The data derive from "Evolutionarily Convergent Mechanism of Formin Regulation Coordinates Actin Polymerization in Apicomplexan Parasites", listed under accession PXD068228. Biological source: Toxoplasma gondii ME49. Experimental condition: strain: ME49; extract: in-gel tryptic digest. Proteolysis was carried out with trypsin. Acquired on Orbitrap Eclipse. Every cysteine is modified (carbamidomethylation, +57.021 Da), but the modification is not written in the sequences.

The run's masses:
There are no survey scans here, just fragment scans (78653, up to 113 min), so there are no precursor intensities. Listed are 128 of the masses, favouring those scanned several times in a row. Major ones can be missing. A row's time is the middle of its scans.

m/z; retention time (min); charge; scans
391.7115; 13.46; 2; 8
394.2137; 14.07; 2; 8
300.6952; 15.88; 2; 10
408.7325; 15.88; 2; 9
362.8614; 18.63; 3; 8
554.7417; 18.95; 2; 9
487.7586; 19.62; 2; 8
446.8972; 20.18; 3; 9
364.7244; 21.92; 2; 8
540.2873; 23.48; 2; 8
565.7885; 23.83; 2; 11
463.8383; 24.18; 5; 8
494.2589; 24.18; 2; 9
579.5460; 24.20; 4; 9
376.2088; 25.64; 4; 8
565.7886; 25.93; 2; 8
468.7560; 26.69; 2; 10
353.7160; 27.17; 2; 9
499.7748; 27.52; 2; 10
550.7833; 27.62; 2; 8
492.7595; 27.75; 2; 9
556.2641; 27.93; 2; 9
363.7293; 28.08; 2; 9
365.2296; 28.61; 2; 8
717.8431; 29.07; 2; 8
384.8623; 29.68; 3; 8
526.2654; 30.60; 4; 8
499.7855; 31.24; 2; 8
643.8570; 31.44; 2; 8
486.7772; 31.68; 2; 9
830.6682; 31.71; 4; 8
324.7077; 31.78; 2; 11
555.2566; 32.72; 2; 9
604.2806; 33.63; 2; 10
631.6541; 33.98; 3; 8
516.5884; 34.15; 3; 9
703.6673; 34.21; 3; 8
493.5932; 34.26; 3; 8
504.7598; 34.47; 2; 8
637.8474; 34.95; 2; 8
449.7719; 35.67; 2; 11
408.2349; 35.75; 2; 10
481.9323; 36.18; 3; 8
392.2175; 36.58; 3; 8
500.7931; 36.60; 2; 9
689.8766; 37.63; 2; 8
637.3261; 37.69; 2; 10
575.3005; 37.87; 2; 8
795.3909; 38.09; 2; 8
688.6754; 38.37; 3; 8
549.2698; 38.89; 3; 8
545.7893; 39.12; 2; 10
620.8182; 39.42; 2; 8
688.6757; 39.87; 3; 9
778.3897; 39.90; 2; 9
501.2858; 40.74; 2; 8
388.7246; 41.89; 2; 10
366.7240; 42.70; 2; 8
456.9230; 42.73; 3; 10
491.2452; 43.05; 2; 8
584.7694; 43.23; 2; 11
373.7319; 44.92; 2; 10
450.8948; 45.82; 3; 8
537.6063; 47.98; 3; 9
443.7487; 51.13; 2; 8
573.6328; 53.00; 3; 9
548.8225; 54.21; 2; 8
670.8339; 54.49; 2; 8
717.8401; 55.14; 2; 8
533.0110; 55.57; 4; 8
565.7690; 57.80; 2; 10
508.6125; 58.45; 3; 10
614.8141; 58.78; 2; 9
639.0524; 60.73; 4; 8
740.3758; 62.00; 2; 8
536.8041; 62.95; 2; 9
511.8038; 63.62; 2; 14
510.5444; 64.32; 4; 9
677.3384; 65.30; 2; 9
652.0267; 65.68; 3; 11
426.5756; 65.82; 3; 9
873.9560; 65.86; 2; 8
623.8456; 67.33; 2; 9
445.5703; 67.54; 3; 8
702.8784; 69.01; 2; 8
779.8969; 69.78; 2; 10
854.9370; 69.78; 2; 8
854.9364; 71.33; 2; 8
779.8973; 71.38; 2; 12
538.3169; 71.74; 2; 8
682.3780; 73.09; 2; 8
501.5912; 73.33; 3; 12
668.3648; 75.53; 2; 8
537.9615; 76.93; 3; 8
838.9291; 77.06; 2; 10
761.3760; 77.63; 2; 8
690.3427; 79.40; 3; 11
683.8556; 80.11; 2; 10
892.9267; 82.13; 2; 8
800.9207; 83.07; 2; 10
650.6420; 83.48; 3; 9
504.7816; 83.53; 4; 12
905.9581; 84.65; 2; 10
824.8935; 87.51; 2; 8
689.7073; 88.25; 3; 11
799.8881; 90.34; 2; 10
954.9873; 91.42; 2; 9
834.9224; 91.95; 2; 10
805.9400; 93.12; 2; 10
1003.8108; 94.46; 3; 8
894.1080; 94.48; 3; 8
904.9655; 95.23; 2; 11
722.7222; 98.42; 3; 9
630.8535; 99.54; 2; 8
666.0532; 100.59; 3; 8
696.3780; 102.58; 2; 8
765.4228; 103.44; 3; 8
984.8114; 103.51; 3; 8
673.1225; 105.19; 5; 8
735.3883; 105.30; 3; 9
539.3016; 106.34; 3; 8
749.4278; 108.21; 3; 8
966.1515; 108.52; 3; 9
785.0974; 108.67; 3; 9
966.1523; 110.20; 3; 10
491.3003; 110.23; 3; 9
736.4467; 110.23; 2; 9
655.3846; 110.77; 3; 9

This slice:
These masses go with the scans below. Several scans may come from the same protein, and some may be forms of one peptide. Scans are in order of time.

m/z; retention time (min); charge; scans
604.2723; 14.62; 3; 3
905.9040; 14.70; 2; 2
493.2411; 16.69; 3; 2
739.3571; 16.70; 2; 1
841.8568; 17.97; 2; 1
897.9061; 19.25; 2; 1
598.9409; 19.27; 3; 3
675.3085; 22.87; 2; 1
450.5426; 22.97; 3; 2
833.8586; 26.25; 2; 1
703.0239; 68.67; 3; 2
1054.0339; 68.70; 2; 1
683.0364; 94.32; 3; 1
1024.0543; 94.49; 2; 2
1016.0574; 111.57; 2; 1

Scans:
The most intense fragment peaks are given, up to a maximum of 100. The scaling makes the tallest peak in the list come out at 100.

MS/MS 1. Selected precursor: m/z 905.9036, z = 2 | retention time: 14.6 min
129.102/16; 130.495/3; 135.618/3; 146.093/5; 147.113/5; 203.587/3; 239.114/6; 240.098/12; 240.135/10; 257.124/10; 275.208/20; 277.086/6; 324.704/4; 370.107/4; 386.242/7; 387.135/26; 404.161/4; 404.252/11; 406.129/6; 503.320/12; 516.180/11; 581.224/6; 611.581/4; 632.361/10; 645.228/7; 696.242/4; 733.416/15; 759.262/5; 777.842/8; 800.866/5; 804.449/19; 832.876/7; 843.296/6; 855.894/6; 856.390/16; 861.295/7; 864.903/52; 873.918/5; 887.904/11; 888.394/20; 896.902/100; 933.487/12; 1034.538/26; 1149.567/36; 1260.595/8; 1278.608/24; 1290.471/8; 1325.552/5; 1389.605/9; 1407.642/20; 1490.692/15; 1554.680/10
Ion assignments: 147.113 y1 +K, 275.208 y2 +K, 404.252 y3 +E, 503.320 y4 +V, 632.361 y5 +E, 733.416 y6 +T, 804.449 y7 +A, 933.487 y8 +E, 1034.538 y9 +T, 1149.567 y10 +D, 1278.608 y11 +E, 1407.642 y12 +E, 1554.680 y13 +M(+15.99), 777.842 y13(2+), 257.124 b2 +QQ, 404.161 b3 +M(+15.99), 129.102 y1-H2O, 386.242 y3-H2O, 1260.595 y11-H2O, 1490.692 y13-CH4SO, 832.876 y14-H2O(2+), 239.114 b2-H2O, 240.098 b2-NH3, 387.135 b3-NH3, 516.180 b4-NH3, 759.262 b6-H2O, 861.295 b7-NH3, 1290.471 b11-H2O, 896.902 precursor-H2O(2+), 277.086 internal M(+15.99)E, 406.129 internal M(+15.99)EE
Sequence: QQM(+15.99)EEDTEATEVEKK
P(correct): 99%

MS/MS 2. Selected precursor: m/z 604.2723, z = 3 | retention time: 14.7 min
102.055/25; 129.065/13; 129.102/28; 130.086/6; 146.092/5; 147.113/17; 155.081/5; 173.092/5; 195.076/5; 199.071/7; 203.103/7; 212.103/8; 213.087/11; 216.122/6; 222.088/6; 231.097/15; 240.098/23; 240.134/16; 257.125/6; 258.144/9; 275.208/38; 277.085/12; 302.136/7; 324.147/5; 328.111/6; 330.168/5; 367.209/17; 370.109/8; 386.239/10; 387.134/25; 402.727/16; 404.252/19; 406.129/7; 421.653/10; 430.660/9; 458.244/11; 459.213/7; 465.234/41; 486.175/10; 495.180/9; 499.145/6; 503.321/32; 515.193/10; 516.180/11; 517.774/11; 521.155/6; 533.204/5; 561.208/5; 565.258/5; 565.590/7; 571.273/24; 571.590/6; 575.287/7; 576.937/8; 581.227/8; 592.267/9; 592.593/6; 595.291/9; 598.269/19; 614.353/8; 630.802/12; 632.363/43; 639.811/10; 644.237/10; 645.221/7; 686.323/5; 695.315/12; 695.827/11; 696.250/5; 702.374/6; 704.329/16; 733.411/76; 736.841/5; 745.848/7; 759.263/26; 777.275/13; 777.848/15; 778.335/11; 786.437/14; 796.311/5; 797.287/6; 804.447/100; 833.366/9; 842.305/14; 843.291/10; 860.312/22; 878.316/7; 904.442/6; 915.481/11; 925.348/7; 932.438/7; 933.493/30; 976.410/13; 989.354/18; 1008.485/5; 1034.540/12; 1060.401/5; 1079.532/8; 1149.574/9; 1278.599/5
Same neutral mass as scan 1, in a different charge state and at about the same time. Recurring here: scan 1's y5, y6, y7, y8, y9, y10, y11 and y13(2+).
Ion assignments: 147.113 y1 +K, 275.208 y2 +K, 404.252 y3 +E, 503.321 y4 +V, 632.363 y5 +E, 733.411 y6 +T, 367.209 y6(2+), 804.447 y7 +A, 402.727 y7(2+), 933.493 y8 +E, 1034.540 y9 +T, 517.774 y9(2+), 1149.574 y10 +D, 575.287 y10(2+), 1278.599 y11 +E, 639.811 y11(2+), 704.329 y12(2+) +E, 777.848 y13(2+) +M(+15.99), 257.125 b2 +QQ, 533.204 b4 +M(+15.99)E, 777.275 b6 +ED, 878.316 b7 +T, 129.102 y1-H2O, 130.086 y1-NH3, 386.239 y3-H2O, 614.353 y5-H2O, 786.437 y7-H2O, 915.481 y8-H2O, 458.244 y8-H2O(2+), 630.802 y11-H2O(2+), 745.848 y13-CH4SO(2+), 833.366 y14-NH3(2+), 240.098 b2-NH3, 387.134 b3-NH3, 515.193 b4-H2O, 516.180 b4-NH3, 644.237 b5-H2O, 645.221 b5-NH3, 759.263 b6-H2O, 860.312 b7-H2O, 989.354 b8-H2O, 1060.401 b9-H2O, 598.269 precursor-H2O(3+), 155.081 internal AT-H2O, 173.092 internal AT, 203.103 internal TE-CO, 213.087 internal TE-H2O, 231.097 internal TE, 240.134 internal EK-H2O, 258.144 internal EK, 277.085 internal M(+15.99)E, 302.136 internal TEA, 330.168 internal TEV, 406.129 internal M(+15.99)EE, 459.213 internal TEVE, 521.155 internal M(+15.99)EED, 102.055 immonium E
Sequence: QQM(+15.99)EEDTEATEVEKK
P(correct): 99%

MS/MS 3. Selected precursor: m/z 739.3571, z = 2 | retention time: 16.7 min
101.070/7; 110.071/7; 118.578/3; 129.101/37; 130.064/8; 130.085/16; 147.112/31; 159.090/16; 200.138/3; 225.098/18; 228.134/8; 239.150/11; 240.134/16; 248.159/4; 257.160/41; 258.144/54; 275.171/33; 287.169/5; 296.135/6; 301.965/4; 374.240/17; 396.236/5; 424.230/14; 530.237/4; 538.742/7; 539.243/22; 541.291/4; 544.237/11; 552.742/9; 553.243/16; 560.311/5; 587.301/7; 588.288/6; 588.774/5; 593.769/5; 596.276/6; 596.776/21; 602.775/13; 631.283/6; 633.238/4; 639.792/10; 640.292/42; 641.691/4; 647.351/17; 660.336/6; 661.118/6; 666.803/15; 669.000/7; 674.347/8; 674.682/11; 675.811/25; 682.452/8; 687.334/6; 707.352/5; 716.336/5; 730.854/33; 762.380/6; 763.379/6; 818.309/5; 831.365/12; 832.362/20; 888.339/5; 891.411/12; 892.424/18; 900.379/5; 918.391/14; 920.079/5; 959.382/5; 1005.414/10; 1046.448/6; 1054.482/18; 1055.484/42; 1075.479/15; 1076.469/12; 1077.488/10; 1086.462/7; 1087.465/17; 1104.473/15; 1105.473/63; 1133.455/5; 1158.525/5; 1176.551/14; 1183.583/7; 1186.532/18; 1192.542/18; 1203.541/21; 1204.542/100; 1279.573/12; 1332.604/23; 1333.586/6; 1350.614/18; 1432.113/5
Ion assignments: 147.112 y1 +K, 275.171 y2 +Q, 374.240 y3 +V, 560.311 y4 +W, 647.351 y5 +S, 762.380 y6 +D, 891.411 y7 +E, 1054.482 y8 +Y, 596.276 y9(2+) +H, 639.792 y10(2+) +S, 200.138 b2 +KA, 287.169 b3 +S, 424.230 b4 +H, 587.301 b5 +Y, 716.336 b6 +E, 831.365 b7 +D, 918.391 b8 +S, 1104.473 b9 +W, 552.742 b9(2+), 1203.541 b10 +V, 129.101 y1-H2O, 130.085 y1-NH3, 257.160 y2-H2O, 258.144 y2-NH3, 631.283 y10-NH3(2+), 1332.604 y11-NH3, 666.803 y11-NH3(2+), 900.379 b8-H2O, 1086.462 b9-H2O, 1087.465 b9-NH3, 544.237 b9-NH3(2+), 1186.532 b10-NH3, 593.769 b10-NH3(2+), 396.236 a4, 730.854 precursor-NH3(2+), 296.135 internal ASH, 101.070 immonium Q, 110.071 immonium H, 159.090 immonium W
Sequence: KASHYEDSWVQK
P(correct): 99%

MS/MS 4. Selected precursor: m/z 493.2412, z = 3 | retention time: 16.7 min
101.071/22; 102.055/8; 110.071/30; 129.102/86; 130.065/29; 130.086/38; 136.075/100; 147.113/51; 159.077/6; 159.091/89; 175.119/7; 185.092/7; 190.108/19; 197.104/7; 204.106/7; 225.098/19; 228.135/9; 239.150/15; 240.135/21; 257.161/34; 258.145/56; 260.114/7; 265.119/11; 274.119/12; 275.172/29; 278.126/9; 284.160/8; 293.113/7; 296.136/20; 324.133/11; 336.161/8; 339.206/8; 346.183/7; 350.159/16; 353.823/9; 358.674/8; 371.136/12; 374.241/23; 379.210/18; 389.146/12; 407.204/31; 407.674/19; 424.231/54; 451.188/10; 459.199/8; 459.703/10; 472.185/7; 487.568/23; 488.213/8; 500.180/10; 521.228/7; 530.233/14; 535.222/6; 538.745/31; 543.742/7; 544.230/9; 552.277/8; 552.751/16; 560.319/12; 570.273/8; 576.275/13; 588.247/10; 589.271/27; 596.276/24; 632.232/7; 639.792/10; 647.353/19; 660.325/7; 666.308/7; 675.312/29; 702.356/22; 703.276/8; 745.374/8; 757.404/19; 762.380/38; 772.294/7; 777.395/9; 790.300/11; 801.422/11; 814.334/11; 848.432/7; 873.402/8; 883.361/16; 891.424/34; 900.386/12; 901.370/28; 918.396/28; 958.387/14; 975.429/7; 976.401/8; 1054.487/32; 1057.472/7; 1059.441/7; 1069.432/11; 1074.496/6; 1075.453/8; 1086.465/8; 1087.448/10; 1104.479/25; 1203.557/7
The same neutral mass as scan 3, at another charge and at about the same time. Recurring here: that scan's y3, y4, y5, y6, y7, y8, y9(2+) and y10(2+).
Ion assignments: 147.113 y1 +K, 275.172 y2 +Q, 374.241 y3 +V, 560.319 y4 +W, 647.353 y5 +S, 762.380 y6 +D, 891.424 y7 +E, 1054.487 y8 +Y, 596.276 y9(2+) +H, 639.792 y10(2+) +S, 675.312 y11(2+) +A, 424.231 b4, 358.674 b6(2+) +YE, 918.396 b8 +DS, 459.703 b8(2+), 1104.479 b9 +W, 1203.557 b10 +V, 666.308 b11(2+) +Q, 129.102 y1-H2O, 130.086 y1-NH3, 257.161 y2-H2O, 258.145 y2-NH3, 407.204 b4-NH3, 204.106 b4-NH3(2+), 570.273 b5-NH3, 350.159 b6-NH3(2+), 814.334 b7-NH3, 407.674 b7-NH3(2+), 900.386 b8-H2O, 901.370 b8-NH3, 451.188 b8-NH3(2+), 1086.465 b9-H2O, 1087.448 b9-NH3, 543.742 b9-H2O(2+), 544.230 b9-NH3(2+), 487.568 precursor-NH3(3+), 159.077 internal AS, 197.104 internal SH-CO, 225.098 internal SH, 228.135 internal VQ, 265.119 internal YE-CO, 274.119 internal SW, 278.126 internal ASH-H2O, 293.113 internal YE, 296.136 internal ASH, 371.136 internal DSW-H2O, 389.146 internal DSW, 459.199 internal ASHY, 488.213 internal DSWV, 101.071 immonium Q, 102.055 immonium E, 110.071 immonium H, 136.075 immonium Y, 159.091 immonium W
Sequence: KASHYEDSWVQK
P(correct): 99%

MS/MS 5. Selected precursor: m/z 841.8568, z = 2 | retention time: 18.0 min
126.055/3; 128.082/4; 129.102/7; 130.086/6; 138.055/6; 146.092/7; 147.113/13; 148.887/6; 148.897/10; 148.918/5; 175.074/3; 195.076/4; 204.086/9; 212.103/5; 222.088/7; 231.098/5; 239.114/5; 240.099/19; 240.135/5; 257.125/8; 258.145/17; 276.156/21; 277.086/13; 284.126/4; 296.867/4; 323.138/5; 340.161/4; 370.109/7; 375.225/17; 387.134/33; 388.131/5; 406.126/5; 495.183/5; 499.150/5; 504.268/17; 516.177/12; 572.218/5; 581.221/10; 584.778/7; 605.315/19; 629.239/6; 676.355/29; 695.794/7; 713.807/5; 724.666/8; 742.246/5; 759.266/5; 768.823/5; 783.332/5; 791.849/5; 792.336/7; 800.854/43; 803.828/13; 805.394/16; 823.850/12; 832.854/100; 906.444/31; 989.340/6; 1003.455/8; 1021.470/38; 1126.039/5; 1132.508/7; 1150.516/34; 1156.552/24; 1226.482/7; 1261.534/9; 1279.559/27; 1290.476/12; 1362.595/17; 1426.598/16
Relative to scan 1, the neutral mass is about 128.09 Da lighter. The peaks in common include scan 1's b2 and y1. Shifted by that mass: that scan's y3 to 276.156 (y2 here), y4 to 375.225 (y3 here), y5 to 504.268 (y4 here), y6 to 605.315 (y5 here), y7 to 676.355 (y6 here).
Ion assignments: 147.113 y1 +K, 276.156 y2 +E, 375.225 y3 +V, 504.268 y4 +E, 605.315 y5 +T, 676.355 y6 +A, 805.394 y7 +E, 906.444 y8 +T, 1021.470 y9 +D, 1150.516 y10 +E, 1279.559 y11 +E, 1426.598 y12 +M(+15.99), 713.807 y12(2+), 257.125 b2 +QQ, 129.102 y1-H2O, 130.086 y1-NH3, 258.145 y2-H2O, 1003.455 y9-H2O, 1132.508 y10-H2O, 1362.595 y12-CH4SO, 768.823 y13-H2O(2+), 239.114 b2-H2O, 240.099 b2-NH3, 340.161 b3-CH4SO, 387.134 b3-NH3, 516.177 b4-NH3, 759.266 b6-H2O, 1290.476 b11-H2O, 832.854 precursor-H2O(2+), 231.098 internal TE, 277.086 internal M(+15.99)E, 406.126 internal M(+15.99)EE
Sequence: QQM(+15.99)EEDTEATEVEK
P(correct): 99%

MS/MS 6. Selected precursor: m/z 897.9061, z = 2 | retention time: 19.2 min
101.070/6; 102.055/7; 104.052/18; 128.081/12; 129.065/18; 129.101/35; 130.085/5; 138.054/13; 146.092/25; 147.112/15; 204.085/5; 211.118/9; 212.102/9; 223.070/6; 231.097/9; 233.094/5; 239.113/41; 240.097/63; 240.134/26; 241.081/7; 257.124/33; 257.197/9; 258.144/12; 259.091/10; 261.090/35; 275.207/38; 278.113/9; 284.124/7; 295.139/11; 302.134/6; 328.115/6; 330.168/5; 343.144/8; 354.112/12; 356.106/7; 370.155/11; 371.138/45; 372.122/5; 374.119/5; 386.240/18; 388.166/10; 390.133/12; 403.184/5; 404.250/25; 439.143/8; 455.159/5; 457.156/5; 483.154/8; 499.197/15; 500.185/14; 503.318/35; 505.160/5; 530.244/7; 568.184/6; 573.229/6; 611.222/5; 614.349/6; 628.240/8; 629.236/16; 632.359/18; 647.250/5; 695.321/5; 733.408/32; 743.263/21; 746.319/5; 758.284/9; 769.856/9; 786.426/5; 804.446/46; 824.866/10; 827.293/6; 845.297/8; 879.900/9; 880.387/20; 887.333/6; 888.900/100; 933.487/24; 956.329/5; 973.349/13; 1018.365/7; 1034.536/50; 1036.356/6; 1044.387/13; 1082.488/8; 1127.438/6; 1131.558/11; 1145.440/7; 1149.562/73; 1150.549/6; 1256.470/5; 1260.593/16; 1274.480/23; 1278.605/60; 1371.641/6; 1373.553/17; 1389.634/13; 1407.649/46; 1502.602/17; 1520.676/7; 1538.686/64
Against scan 1, the neutral mass is about 15.99 Da lighter. Shared peaks include scan 1's y5, y6, y7, y8, y9, y10, y11 and y12. Shifted by that mass: that scan's b3 to 388.166, y13 to 1538.686.
Ion assignments: 147.112 y1 +K, 275.207 y2 +K, 404.250 y3 +E, 503.318 y4 +V, 632.359 y5 +E, 733.408 y6 +T, 804.446 y7 +A, 933.487 y8 +E, 1034.536 y9 +T, 1149.562 y10 +D, 1278.605 y11 +E, 1407.649 y12 +E, 1538.686 y13 +M, 257.124 b2 +QQ, 388.166 b3 +M, 129.101 y1-H2O, 130.085 y1-NH3, 257.197 y2-H2O, 386.240 y3-H2O, 614.349 y5-H2O, 1131.558 y10-H2O, 1260.593 y11-H2O, 1389.634 y12-H2O, 695.321 y12-H2O(2+), 1520.676 y13-H2O, 239.113 b2-H2O, 240.097 b2-NH3, 370.155 b3-H2O, 371.138 b3-NH3, 499.197 b4-H2O, 500.185 b4-NH3, 628.240 b5-H2O, 743.263 b6-H2O, 845.297 b7-NH3, 973.349 b8-H2O, 1044.387 b9-H2O, 1145.440 b10-H2O, 1274.480 b11-H2O, 1373.553 b12-H2O, 1502.602 b13-H2O, 101.070 a1, 888.900 precursor-H2O(2+), 231.097 internal TE, 233.094 internal ME-CO, 240.134 internal EK-H2O, 241.081 internal EE-H2O, 258.144 internal EK, 259.091 internal EE, 261.090 internal ME, 284.124 internal TEA-H2O, 302.134 internal TEA, 330.168 internal TEV, 356.106 internal EED-H2O, 372.122 internal MEE-H2O, 374.119 internal EED, 390.133 internal MEE, 403.184 internal TEAT, 505.160 internal MEED, 102.055 immonium E, 104.052 immonium M
Sequence: QQMEEDTEATEVEKK
P(correct): 99%

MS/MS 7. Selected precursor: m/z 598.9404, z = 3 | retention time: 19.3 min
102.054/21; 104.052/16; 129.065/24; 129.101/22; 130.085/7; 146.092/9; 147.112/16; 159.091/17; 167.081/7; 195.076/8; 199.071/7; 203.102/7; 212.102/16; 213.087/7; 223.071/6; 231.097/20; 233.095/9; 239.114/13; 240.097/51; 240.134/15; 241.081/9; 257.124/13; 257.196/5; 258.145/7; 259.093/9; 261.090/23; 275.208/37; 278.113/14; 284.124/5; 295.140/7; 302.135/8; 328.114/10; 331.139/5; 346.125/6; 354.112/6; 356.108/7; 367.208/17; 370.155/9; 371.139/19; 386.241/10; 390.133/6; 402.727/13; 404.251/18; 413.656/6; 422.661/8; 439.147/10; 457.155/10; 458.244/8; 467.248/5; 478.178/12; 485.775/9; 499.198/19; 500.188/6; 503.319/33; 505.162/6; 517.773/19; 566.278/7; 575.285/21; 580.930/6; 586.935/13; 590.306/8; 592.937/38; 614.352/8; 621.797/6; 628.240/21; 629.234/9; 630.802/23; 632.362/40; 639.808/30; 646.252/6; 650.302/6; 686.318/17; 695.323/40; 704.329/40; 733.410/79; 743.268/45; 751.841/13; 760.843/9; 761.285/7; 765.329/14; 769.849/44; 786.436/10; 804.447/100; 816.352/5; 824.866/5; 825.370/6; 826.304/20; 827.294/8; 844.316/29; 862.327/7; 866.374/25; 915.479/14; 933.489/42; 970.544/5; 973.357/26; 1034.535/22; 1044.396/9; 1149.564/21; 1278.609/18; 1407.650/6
The same neutral mass as scan 6, in a different charge state and at about the same time. Shared peaks include that scan's y5, y6, y7, y8, y9, y10, y11 and y12.
Ion assignments: 147.112 y1 +K, 275.208 y2 +K, 404.251 y3 +E, 503.319 y4 +V, 632.362 y5 +E, 733.410 y6 +T, 367.208 y6(2+), 804.447 y7 +A, 402.727 y7(2+), 933.489 y8 +E, 467.248 y8(2+), 1034.535 y9 +T, 517.773 y9(2+), 1149.564 y10 +D, 575.285 y10(2+), 1278.609 y11 +E, 639.808 y11(2+), 1407.650 y12 +E, 704.329 y12(2+), 769.849 y13(2+) +M, 257.124 b2 +QQ, 646.252 b5 +MEE, 761.285 b6 +D, 862.327 b7 +T, 129.101 y1-H2O, 130.085 y1-NH3, 257.196 y2-H2O, 386.241 y3-H2O, 614.352 y5-H2O, 786.436 y7-H2O, 915.479 y8-H2O, 458.244 y8-H2O(2+), 566.278 y10-H2O(2+), 630.802 y11-H2O(2+), 695.323 y12-H2O(2+), 760.843 y13-H2O(2+), 825.370 y14-NH3(2+), 239.114 b2-H2O, 240.097 b2-NH3, 370.155 b3-H2O, 371.139 b3-NH3, 499.198 b4-H2O, 628.240 b5-H2O, 743.268 b6-H2O, 844.316 b7-H2O, 973.357 b8-H2O, 1044.396 b9-H2O, 592.937 precursor-H2O(3+), 203.102 internal TE-CO, 213.087 internal TE-H2O, 231.097 internal TE, 233.095 internal ME-CO, 240.134 internal EK-H2O, 241.081 internal EE-H2O, 258.145 internal EK, 259.093 internal EE, 261.090 internal ME, 284.124 internal TEA-H2O, 302.135 internal TEA, 328.114 internal EDT-H2O, 346.125 internal EDT, 390.133 internal MEE, 505.162 internal MEED, 102.054 immonium E, 104.052 immonium M
Sequence: QQMEEDTEATEVEKK
P(correct): 99%

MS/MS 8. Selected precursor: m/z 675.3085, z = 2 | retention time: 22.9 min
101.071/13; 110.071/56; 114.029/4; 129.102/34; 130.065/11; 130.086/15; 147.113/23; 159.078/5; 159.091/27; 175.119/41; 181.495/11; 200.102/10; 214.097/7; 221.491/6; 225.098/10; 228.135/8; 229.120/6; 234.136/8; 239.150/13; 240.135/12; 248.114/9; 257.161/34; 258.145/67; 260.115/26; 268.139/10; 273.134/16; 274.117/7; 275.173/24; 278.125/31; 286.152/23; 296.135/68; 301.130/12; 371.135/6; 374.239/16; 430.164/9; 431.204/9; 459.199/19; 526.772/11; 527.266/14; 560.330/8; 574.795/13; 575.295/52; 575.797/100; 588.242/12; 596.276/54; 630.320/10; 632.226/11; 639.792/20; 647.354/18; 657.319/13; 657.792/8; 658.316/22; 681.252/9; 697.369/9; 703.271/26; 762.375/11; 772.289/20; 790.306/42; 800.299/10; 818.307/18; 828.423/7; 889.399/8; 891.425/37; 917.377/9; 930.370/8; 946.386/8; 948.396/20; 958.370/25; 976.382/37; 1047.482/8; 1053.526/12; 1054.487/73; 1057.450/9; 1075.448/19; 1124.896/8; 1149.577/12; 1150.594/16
Against scan 3, the neutral mass is about 128.10 Da lighter. Shared peaks include scan 3's y2, y3, y5, y6, y7, y8, y9(2+) and y10(2+). Shifted by that mass: scan 3's b4 to 296.135 (b3 here), b5 to 459.199 (b4 here), b6 to 588.242 (b5 here), b7 to 703.271 (b6 here), b8 to 790.306 (b7 here).
Ion assignments: 147.113 y1 +K, 275.173 y2 +Q, 374.239 y3 +V, 647.354 y5 +SW, 762.375 y6 +D, 891.425 y7 +E, 1054.487 y8 +Y, 596.276 y9(2+) +H, 639.792 y10(2+) +S, 159.078 b2 +AS, 296.135 b3 +H, 459.199 b4 +Y, 588.242 b5 +E, 703.271 b6 +D, 790.306 b7 +S, 976.382 b8 +W, 1075.448 b9 +V, 129.102 y1-H2O, 130.086 y1-NH3, 257.161 y2-H2O, 258.145 y2-NH3, 630.320 y5-NH3, 278.125 b3-H2O, 772.289 b7-H2O, 958.370 b8-H2O, 1057.450 b9-H2O, 268.139 a3, 431.204 a4, 225.098 internal SH, 228.135 internal VQ, 273.134 internal HY-CO, 274.117 internal SW, 301.130 internal HY, 101.071 immonium Q, 110.071 immonium H, 159.091 immonium W
Sequence: ASHYEDSWVQK
P(correct): 99%

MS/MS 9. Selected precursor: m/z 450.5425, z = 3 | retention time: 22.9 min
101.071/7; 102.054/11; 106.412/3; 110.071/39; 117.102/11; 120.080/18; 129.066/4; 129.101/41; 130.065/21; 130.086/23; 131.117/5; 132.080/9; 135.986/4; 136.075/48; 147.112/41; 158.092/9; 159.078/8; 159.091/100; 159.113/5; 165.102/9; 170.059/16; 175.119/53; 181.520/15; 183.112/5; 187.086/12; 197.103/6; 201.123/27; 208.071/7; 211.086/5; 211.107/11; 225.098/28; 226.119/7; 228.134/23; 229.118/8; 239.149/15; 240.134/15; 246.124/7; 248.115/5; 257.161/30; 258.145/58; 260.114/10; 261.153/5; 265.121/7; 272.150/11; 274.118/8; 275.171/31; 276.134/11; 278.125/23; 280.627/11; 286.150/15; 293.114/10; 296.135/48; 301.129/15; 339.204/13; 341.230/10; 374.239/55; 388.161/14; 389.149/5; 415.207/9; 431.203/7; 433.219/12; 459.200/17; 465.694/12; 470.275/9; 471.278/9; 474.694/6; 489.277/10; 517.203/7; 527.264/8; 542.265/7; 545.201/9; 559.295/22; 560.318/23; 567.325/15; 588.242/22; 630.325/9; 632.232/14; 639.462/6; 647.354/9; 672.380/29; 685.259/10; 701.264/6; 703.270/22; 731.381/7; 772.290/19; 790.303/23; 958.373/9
The same neutral mass as scan 8, in a different charge state and at about the same time. Shared peaks include scan 8's b4, b5, b6, b7, y1, y2, y3 and y5.
Ion assignments: 147.112 y1 +K, 275.171 y2 +Q, 374.239 y3 +V, 560.318 y4 +W, 647.354 y5 +S, 159.078 b2 +AS, 296.135 b3 +H, 459.200 b4 +Y, 588.242 b5 +E, 703.270 b6 +D, 790.303 b7 +S, 129.101 y1-H2O, 130.086 y1-NH3, 257.161 y2-H2O, 258.145 y2-NH3, 272.150 y4-NH3(2+), 630.325 y5-NH3, 278.125 b3-H2O, 685.259 b6-H2O, 772.290 b7-H2O, 958.373 b8-H2O, 431.203 a4, 197.103 internal SH-CO, 225.098 internal SH, 228.134 internal VQ, 246.124 internal SW-CO, 265.121 internal YE-CO, 274.118 internal SW, 293.114 internal YE, 301.129 internal HY, 388.161 internal SHY, 389.149 internal DSW, 517.203 internal SHYE, 545.201 internal HYED, 101.071 immonium Q, 102.054 immonium E, 110.071 immonium H, 136.075 immonium Y, 159.091 immonium W
Sequence: ASHYEDSWVQK
P(correct): 99%

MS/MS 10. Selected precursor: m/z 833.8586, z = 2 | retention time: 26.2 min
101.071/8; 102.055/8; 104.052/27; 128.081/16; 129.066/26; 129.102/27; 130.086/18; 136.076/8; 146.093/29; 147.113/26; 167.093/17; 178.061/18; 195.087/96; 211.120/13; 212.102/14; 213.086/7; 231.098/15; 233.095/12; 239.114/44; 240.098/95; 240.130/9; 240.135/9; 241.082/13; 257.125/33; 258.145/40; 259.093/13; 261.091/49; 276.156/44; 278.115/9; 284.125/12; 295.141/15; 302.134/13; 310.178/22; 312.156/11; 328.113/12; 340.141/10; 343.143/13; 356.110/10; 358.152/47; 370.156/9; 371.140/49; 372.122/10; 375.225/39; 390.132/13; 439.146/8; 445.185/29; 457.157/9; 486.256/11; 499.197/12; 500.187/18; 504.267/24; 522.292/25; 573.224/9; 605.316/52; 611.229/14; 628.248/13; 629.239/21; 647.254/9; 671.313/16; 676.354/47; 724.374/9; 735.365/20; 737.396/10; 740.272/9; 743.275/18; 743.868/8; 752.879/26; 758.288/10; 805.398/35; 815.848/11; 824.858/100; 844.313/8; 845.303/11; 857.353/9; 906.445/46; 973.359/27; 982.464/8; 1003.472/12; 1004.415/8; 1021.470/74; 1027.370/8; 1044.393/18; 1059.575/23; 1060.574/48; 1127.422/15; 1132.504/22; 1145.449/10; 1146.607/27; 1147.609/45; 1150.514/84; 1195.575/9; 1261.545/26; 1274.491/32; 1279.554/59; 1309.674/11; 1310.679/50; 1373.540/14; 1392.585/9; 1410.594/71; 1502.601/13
Relative to scan 5, this peptide measures about 16.00 Da lighter. Recurring here: that scan's y4, y5, y6, y7, y8, y9, y10 and y11. Shifted by that mass: scan 5's y12 to 1410.594.
Ion assignments: 147.113 y1 +K, 276.156 y2 +E, 375.225 y3 +V, 504.267 y4 +E, 605.316 y5 +T, 676.354 y6 +A, 805.398 y7 +E, 906.445 y8 +T, 1021.470 y9 +D, 1150.514 y10 +E, 1279.554 y11 +E, 1410.594 y12 +M, 257.125 b2 +QQ, 129.102 y1-H2O, 130.086 y1-NH3, 258.145 y2-H2O, 486.256 y4-H2O, 1132.504 y10-H2O, 1261.545 y11-H2O, 1392.585 y12-H2O, 239.114 b2-H2O, 240.098 b2-NH3, 370.156 b3-H2O, 371.140 b3-NH3, 499.197 b4-H2O, 500.187 b4-NH3, 743.275 b6-H2O, 844.313 b7-H2O, 845.303 b7-NH3, 973.359 b8-H2O, 1044.393 b9-H2O, 1145.449 b10-H2O, 1274.491 b11-H2O, 1373.540 b12-H2O, 1502.601 b13-H2O, 101.071 a1, 824.858 precursor-H2O(2+), 213.086 internal TE-H2O, 231.098 internal TE, 233.095 internal ME-CO, 241.082 internal EE-H2O, 259.093 internal EE, 261.091 internal ME, 284.125 internal TEA-H2O, 302.134 internal TEA, 372.122 internal MEE-H2O, 390.132 internal MEE, 102.055 immonium E, 104.052 immonium M
Sequence: QQMEEDTEATEVEK
P(correct): 99%

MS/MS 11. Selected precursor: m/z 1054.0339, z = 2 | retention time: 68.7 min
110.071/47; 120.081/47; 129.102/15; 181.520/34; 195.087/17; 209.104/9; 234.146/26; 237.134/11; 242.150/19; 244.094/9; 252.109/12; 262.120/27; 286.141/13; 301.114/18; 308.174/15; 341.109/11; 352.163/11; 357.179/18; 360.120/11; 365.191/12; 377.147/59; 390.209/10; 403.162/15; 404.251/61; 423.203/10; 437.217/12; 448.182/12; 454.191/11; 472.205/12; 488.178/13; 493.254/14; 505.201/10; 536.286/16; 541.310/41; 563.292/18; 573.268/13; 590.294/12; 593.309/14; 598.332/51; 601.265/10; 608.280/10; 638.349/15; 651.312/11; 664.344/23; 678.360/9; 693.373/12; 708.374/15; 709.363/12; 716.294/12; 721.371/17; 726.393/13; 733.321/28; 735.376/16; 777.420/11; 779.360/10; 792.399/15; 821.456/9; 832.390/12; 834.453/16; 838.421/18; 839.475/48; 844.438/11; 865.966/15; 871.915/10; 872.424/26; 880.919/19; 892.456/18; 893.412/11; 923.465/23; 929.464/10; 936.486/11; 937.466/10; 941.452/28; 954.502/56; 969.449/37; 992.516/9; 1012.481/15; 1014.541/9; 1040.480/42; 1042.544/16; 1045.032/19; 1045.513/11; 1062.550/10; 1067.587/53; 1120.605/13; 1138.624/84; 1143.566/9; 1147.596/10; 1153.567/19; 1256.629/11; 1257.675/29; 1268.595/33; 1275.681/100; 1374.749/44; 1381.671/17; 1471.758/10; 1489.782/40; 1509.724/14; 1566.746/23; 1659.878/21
Ion assignments: 234.146 y2 +SK, 404.251 y4 +GL, 541.310 y5 +H, 598.332 y6 +G, 726.393 y7 +Q, 839.475 y8 +L, 954.502 y9 +D, 1067.587 y10 +I, 1138.624 y11 +A, 1275.681 y12 +H, 638.349 y12(2+), 1374.749 y13 +V, 1489.782 y14 +D, 1659.878 y16 +GL, 865.966 y17(2+) +A, 262.120 b2 +FN, 377.147 b3 +D, 448.182 b4 +A, 505.201 b5 +G, 733.321 b7 +LD, 832.390 b8 +V, 969.449 b9 +H, 1040.480 b10 +A, 1153.567 b11 +I, 1268.595 b12 +D, 1381.671 b13 +L, 1509.724 b14 +Q, 1566.746 b15 +G, 880.919 b17(2+) +HG, 937.466 b18(2+) +L, 129.102 y1-H2O, 708.374 y7-H2O, 709.363 y7-NH3, 821.456 y8-H2O, 936.486 y9-H2O, 1120.605 y11-H2O, 1257.675 y12-H2O, 1471.758 y14-H2O, 360.120 b3-NH3, 488.178 b5-NH3, 601.265 b6-NH3, 716.294 b7-NH3, 871.915 b17-H2O(2+), 941.452 a9, 1012.481 a10, 1045.032 precursor-H2O(2+), 1045.513 precursor-NH3(2+), 195.087 internal GH, 209.104 internal HA, 237.134 internal VH, 242.150 internal LQ, 244.094 internal DAG, 252.109 internal GHG, 286.141 internal GLD, 301.114 internal NDA, 308.174 internal VHA, 352.163 internal DVH, 357.179 internal DLQ, 365.191 internal GHGL, 423.203 internal DVHA, 437.217 internal HAID, 110.071 immonium H, 120.081 immonium F
Sequence: FNDAGLDVHAIDLQGHGLSK
P(correct): 99%

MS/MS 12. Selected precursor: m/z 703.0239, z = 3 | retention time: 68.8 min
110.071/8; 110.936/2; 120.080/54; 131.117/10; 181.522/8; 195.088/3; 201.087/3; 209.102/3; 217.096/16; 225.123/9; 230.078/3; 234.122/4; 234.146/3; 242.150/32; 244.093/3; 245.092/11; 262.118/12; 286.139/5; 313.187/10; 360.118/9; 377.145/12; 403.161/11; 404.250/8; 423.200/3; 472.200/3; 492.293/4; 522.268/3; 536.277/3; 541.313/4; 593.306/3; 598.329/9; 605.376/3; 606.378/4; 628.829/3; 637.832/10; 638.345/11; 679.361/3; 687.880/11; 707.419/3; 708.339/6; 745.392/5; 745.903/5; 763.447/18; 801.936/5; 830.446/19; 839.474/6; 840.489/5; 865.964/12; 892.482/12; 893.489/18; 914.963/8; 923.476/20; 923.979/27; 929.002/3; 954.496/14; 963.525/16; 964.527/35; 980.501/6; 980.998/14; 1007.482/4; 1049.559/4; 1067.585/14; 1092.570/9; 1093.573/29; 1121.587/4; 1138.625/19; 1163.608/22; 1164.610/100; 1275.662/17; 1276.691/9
The same neutral mass as scan 11, in a different charge state and at about the same time. The peaks in common include that scan's y6, y8, y9, y10, y11, y12, y12(2+) and y17(2+).
Ion assignments: 234.146 y2 +SK, 404.250 y4 +GL, 541.313 y5 +H, 598.329 y6 +G, 839.474 y8 +LQ, 954.496 y9 +D, 1067.585 y10 +I, 1138.625 y11 +A, 1275.662 y12 +H, 638.345 y12(2+), 687.880 y13(2+) +V, 745.392 y14(2+) +D, 801.936 y15(2+) +L, 830.446 y16(2+) +G, 865.964 y17(2+) +A, 923.476 y18(2+) +D, 980.501 y19(2+) +N, 262.118 b2 +FN, 377.145 b3 +D, 1049.559 y10-H2O, 1121.587 y11-NH3, 679.361 y13-NH3(2+), 914.963 y18-NH3(2+), 245.092 b2-NH3, 360.118 b3-NH3, 234.122 a2, 195.088 internal GH, 209.102 internal HA, 230.078 internal ND, 244.093 internal DAG, 286.139 internal GLD, 423.200 internal DVHA, 110.071 immonium H, 120.080 immonium F, 923.979 y18(2+) 13C
Sequence: FNDAGLDVHAIDLQGHGLSK
P(correct): 99%
Further peaks fit a co-eluting peptide: LQAEAEGTIFLGR (2+), giving 242.150 b2, 313.187 b3, 492.293 y4, 605.376 y5, 763.447 y7, 963.525 y9, 1092.570 y10, 1163.608 y11

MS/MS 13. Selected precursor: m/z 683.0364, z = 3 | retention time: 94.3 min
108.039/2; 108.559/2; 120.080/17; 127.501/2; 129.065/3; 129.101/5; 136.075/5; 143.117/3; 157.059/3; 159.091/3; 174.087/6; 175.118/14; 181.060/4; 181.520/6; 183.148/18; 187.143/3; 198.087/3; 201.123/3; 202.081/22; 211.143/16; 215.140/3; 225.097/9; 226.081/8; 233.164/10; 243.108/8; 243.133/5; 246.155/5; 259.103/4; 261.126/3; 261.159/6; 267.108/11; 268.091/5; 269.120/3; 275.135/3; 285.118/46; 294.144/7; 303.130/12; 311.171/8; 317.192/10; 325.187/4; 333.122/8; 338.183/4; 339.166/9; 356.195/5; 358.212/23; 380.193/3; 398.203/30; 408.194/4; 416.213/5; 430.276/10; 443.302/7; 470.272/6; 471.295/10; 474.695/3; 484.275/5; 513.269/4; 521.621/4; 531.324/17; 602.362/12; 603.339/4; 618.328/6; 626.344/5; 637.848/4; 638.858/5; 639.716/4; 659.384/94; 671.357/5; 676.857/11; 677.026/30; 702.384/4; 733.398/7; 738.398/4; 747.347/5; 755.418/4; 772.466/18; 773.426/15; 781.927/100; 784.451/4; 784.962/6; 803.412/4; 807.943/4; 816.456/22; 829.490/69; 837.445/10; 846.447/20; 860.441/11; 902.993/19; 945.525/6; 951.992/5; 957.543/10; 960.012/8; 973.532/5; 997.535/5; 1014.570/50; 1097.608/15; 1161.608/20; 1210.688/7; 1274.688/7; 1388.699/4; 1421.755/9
Ion assignments: 175.118 y1 +R, 246.155 y2 +A, 317.192 y3 +A, 430.276 y4 +I, 531.324 y5 +T, 602.362 y6 +A, 659.384 y7 +G, 772.466 y8 +L, 829.490 y9 +G, 957.543 y10 +Q, 1014.570 y11 +G, 1161.608 y12 +M(+15.99), 1274.688 y13 +I, 637.848 y13(2+), 1421.755 y14 +F, 816.456 y16(2+) +PI, 202.081 b2 +NS, 303.130 b3 +T, 416.213 b4 +L, 513.269 b5 +P, 626.344 b6 +I, 773.426 b7 +F, 470.272 y10-H2O(2+), 997.535 y11-NH3, 1097.608 y12-CH4SO, 1210.688 y13-CH4SO, 702.384 y14-H2O(2+), 784.451 y16-CH4SO(2+), 807.943 y16-NH3(2+), 285.118 b3-H2O, 398.203 b4-H2O, 174.087 a2, 275.135 a3, 677.026 precursor-H2O(3+), 129.065 internal GA, 183.148 internal LP-CO, 187.143 internal TL-CO, 211.143 internal LP, 215.140 internal TL, 233.164 internal IF-CO, 243.108 internal GQG, 261.126 internal IM(+15.99), 261.159 internal IF, 333.122 internal M(+15.99)GQ, 356.195 internal GQGL, 358.212 internal PIF, 408.194 internal FIM(+15.99), 471.295 internal LPIF, 618.328 internal PIFIM(+15.99), 120.080 immonium F
Sequence: NSTLPIFIM(+15.99)GQGLGATIAAR
P(correct): 99%

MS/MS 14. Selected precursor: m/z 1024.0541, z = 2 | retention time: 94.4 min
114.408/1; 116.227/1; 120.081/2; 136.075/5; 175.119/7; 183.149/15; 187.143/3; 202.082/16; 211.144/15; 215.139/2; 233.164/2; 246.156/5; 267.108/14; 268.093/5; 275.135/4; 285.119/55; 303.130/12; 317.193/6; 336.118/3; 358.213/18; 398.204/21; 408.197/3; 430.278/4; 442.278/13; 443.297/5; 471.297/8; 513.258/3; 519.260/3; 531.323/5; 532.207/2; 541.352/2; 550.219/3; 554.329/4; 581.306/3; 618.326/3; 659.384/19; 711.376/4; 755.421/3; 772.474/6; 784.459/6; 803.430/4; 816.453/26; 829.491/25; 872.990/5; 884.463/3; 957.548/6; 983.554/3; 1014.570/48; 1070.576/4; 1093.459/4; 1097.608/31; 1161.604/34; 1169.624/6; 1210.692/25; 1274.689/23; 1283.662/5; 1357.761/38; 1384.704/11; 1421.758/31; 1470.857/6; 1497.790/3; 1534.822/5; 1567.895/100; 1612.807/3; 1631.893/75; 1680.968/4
Same neutral mass as scan 13, in a different charge state and at about the same time. The peaks in common include that scan's y8, y9, y10, y11, y12, y13, y14 and y16(2+).
Ion assignments: 175.119 y1 +R, 246.156 y2 +A, 317.193 y3 +A, 430.278 y4 +I, 531.323 y5 +T, 659.384 y7 +GA, 772.474 y8 +L, 829.491 y9 +G, 957.548 y10 +Q, 1014.570 y11 +G, 1161.604 y12 +M(+15.99), 581.306 y12(2+), 1274.689 y13 +I, 1421.758 y14 +F, 711.376 y14(2+), 1631.893 y16 +PI, 816.453 y16(2+), 872.990 y17(2+) +L, 202.082 b2 +NS, 303.130 b3 +T, 1097.608 y12-CH4SO, 1210.692 y13-CH4SO, 1357.761 y14-CH4SO, 1567.895 y16-CH4SO, 285.119 b3-H2O, 398.204 b4-H2O, 275.135 a3, 183.149 internal LP-CO, 187.143 internal TL-CO, 211.144 internal LP, 215.139 internal TL, 358.213 internal PIF, 408.197 internal FIM(+15.99), 471.297 internal LPIF, 120.081 immonium F
Sequence: NSTLPIFIM(+15.99)GQGLGATIAAR
P(correct): 99%

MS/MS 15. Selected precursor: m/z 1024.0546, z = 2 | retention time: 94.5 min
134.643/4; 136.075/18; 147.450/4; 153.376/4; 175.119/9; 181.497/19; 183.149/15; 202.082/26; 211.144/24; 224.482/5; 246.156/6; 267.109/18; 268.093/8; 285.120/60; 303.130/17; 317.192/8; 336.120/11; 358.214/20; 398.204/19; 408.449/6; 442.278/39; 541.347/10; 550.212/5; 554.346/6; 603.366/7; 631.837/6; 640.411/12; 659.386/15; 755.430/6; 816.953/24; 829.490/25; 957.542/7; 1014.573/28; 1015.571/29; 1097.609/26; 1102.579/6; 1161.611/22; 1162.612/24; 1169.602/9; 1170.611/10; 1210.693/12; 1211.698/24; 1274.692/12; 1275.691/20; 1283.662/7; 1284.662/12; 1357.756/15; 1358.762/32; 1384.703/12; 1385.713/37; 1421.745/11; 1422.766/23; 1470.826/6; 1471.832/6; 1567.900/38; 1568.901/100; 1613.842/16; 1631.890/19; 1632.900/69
Same precursor as scan 14 and at about the same time. The peaks in common include that scan's y7, y9, y10, y11, y12, y13, y14 and y16.
Ion assignments: 175.119 y1 +R, 246.156 y2 +A, 317.192 y3 +A, 659.386 y7, 829.490 y9 +GL, 957.542 y10 +Q, 1014.573 y11 +G, 1161.611 y12 +M(+15.99), 1274.692 y13 +I, 1421.745 y14 +F, 1631.890 y16 +PI, 202.082 b2 +NS, 303.130 b3 +T, 755.430 y8-NH3, 1097.609 y12-CH4SO, 1210.693 y13-CH4SO, 1357.756 y14-CH4SO, 1567.900 y16-CH4SO, 285.120 b3-H2O, 398.204 b4-H2O, 358.214 internal PIF, 1015.571 y11 13C, 1162.612 y12 13C
Sequence: NSTLPIFIM(+15.99)GQGLGATIAAR
P(correct): 99%

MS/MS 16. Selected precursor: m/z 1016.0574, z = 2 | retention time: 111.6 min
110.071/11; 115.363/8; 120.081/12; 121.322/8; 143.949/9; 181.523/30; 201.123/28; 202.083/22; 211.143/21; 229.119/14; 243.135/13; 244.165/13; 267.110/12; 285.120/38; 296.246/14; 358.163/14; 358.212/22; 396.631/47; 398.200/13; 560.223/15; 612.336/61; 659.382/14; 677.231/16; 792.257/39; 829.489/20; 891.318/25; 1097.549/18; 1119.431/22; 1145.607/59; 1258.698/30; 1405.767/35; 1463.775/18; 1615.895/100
Relative to scan 13, the neutral mass is about 15.99 Da lighter. Recurring here: scan 13's b2, y7 and y9. Moved by the same mass: scan 13's y12 to 1145.607, y13 to 1258.698, y14 to 1405.767.
Ion assignments: 659.382 y7, 829.489 y9 +GL, 1145.607 y12 +MGQ, 1258.698 y13 +I, 1405.767 y14 +F, 1615.895 y16 +PI, 202.083 b2 +NS, 285.120 b3-H2O, 398.200 b4-H2O, 211.143 internal LP, 358.212 internal PIF, 120.081 immonium F
Sequence: NSTLPIFIMGQGLGATIAAR
P(correct): 90%

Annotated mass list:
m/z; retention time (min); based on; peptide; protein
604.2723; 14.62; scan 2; QQM(+15.99)EEDTEATEVEKK; Serine aminopeptidase S33 domain-containing protein (S8F5C0)
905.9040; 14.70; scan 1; QQM(+15.99)EEDTEATEVEKK; Serine aminopeptidase S33 domain-containing protein (S8F5C0)
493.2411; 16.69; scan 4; KASHYEDSWVQK; Serine aminopeptidase S33 domain-containing protein (S8F5C0)
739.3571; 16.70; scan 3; KASHYEDSWVQK; Serine aminopeptidase S33 domain-containing protein (S8F5C0)
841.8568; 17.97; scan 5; QQM(+15.99)EEDTEATEVEK; Serine aminopeptidase S33 domain-containing protein (S8F5C0)
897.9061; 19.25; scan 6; QQMEEDTEATEVEKK; Serine aminopeptidase S33 domain-containing protein (S8F5C0)
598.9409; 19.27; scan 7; QQMEEDTEATEVEKK; Serine aminopeptidase S33 domain-containing protein (S8F5C0)
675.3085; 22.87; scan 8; ASHYEDSWVQK; Serine aminopeptidase S33 domain-containing protein (S8F5C0)
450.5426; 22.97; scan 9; ASHYEDSWVQK; Serine aminopeptidase S33 domain-containing protein (S8F5C0)
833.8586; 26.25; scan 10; QQMEEDTEATEVEK; Serine aminopeptidase S33 domain-containing protein (S8F5C0)
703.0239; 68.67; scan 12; FNDAGLDVHAIDLQGHGLSK; Serine aminopeptidase S33 domain-containing protein (S8F5C0)
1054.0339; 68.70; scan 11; FNDAGLDVHAIDLQGHGLSK; Serine aminopeptidase S33 domain-containing protein (S8F5C0)
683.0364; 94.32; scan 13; NSTLPIFIM(+15.99)GQGLGATIAAR; Serine aminopeptidase S33 domain-containing protein (S8F5C0)
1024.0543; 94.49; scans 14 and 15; NSTLPIFIM(+15.99)GQGLGATIAAR; Serine aminopeptidase S33 domain-containing protein (S8F5C0)
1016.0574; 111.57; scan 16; NSTLPIFIMGQGLGATIAAR; Serine aminopeptidase S33 domain-containing protein (S8F5C0)

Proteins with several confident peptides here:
- Scans 1, 2, 3, 4, 5, 6, 7, 8, 9, 10, 11, 12, 13, 14, 15 and 16: 6 peptides of Serine aminopeptidase S33 domain-containing protein (TGME49_286580, S8F5C0). These scans cover residues 111-125, 132-163 and 193-212 of its 955 residues.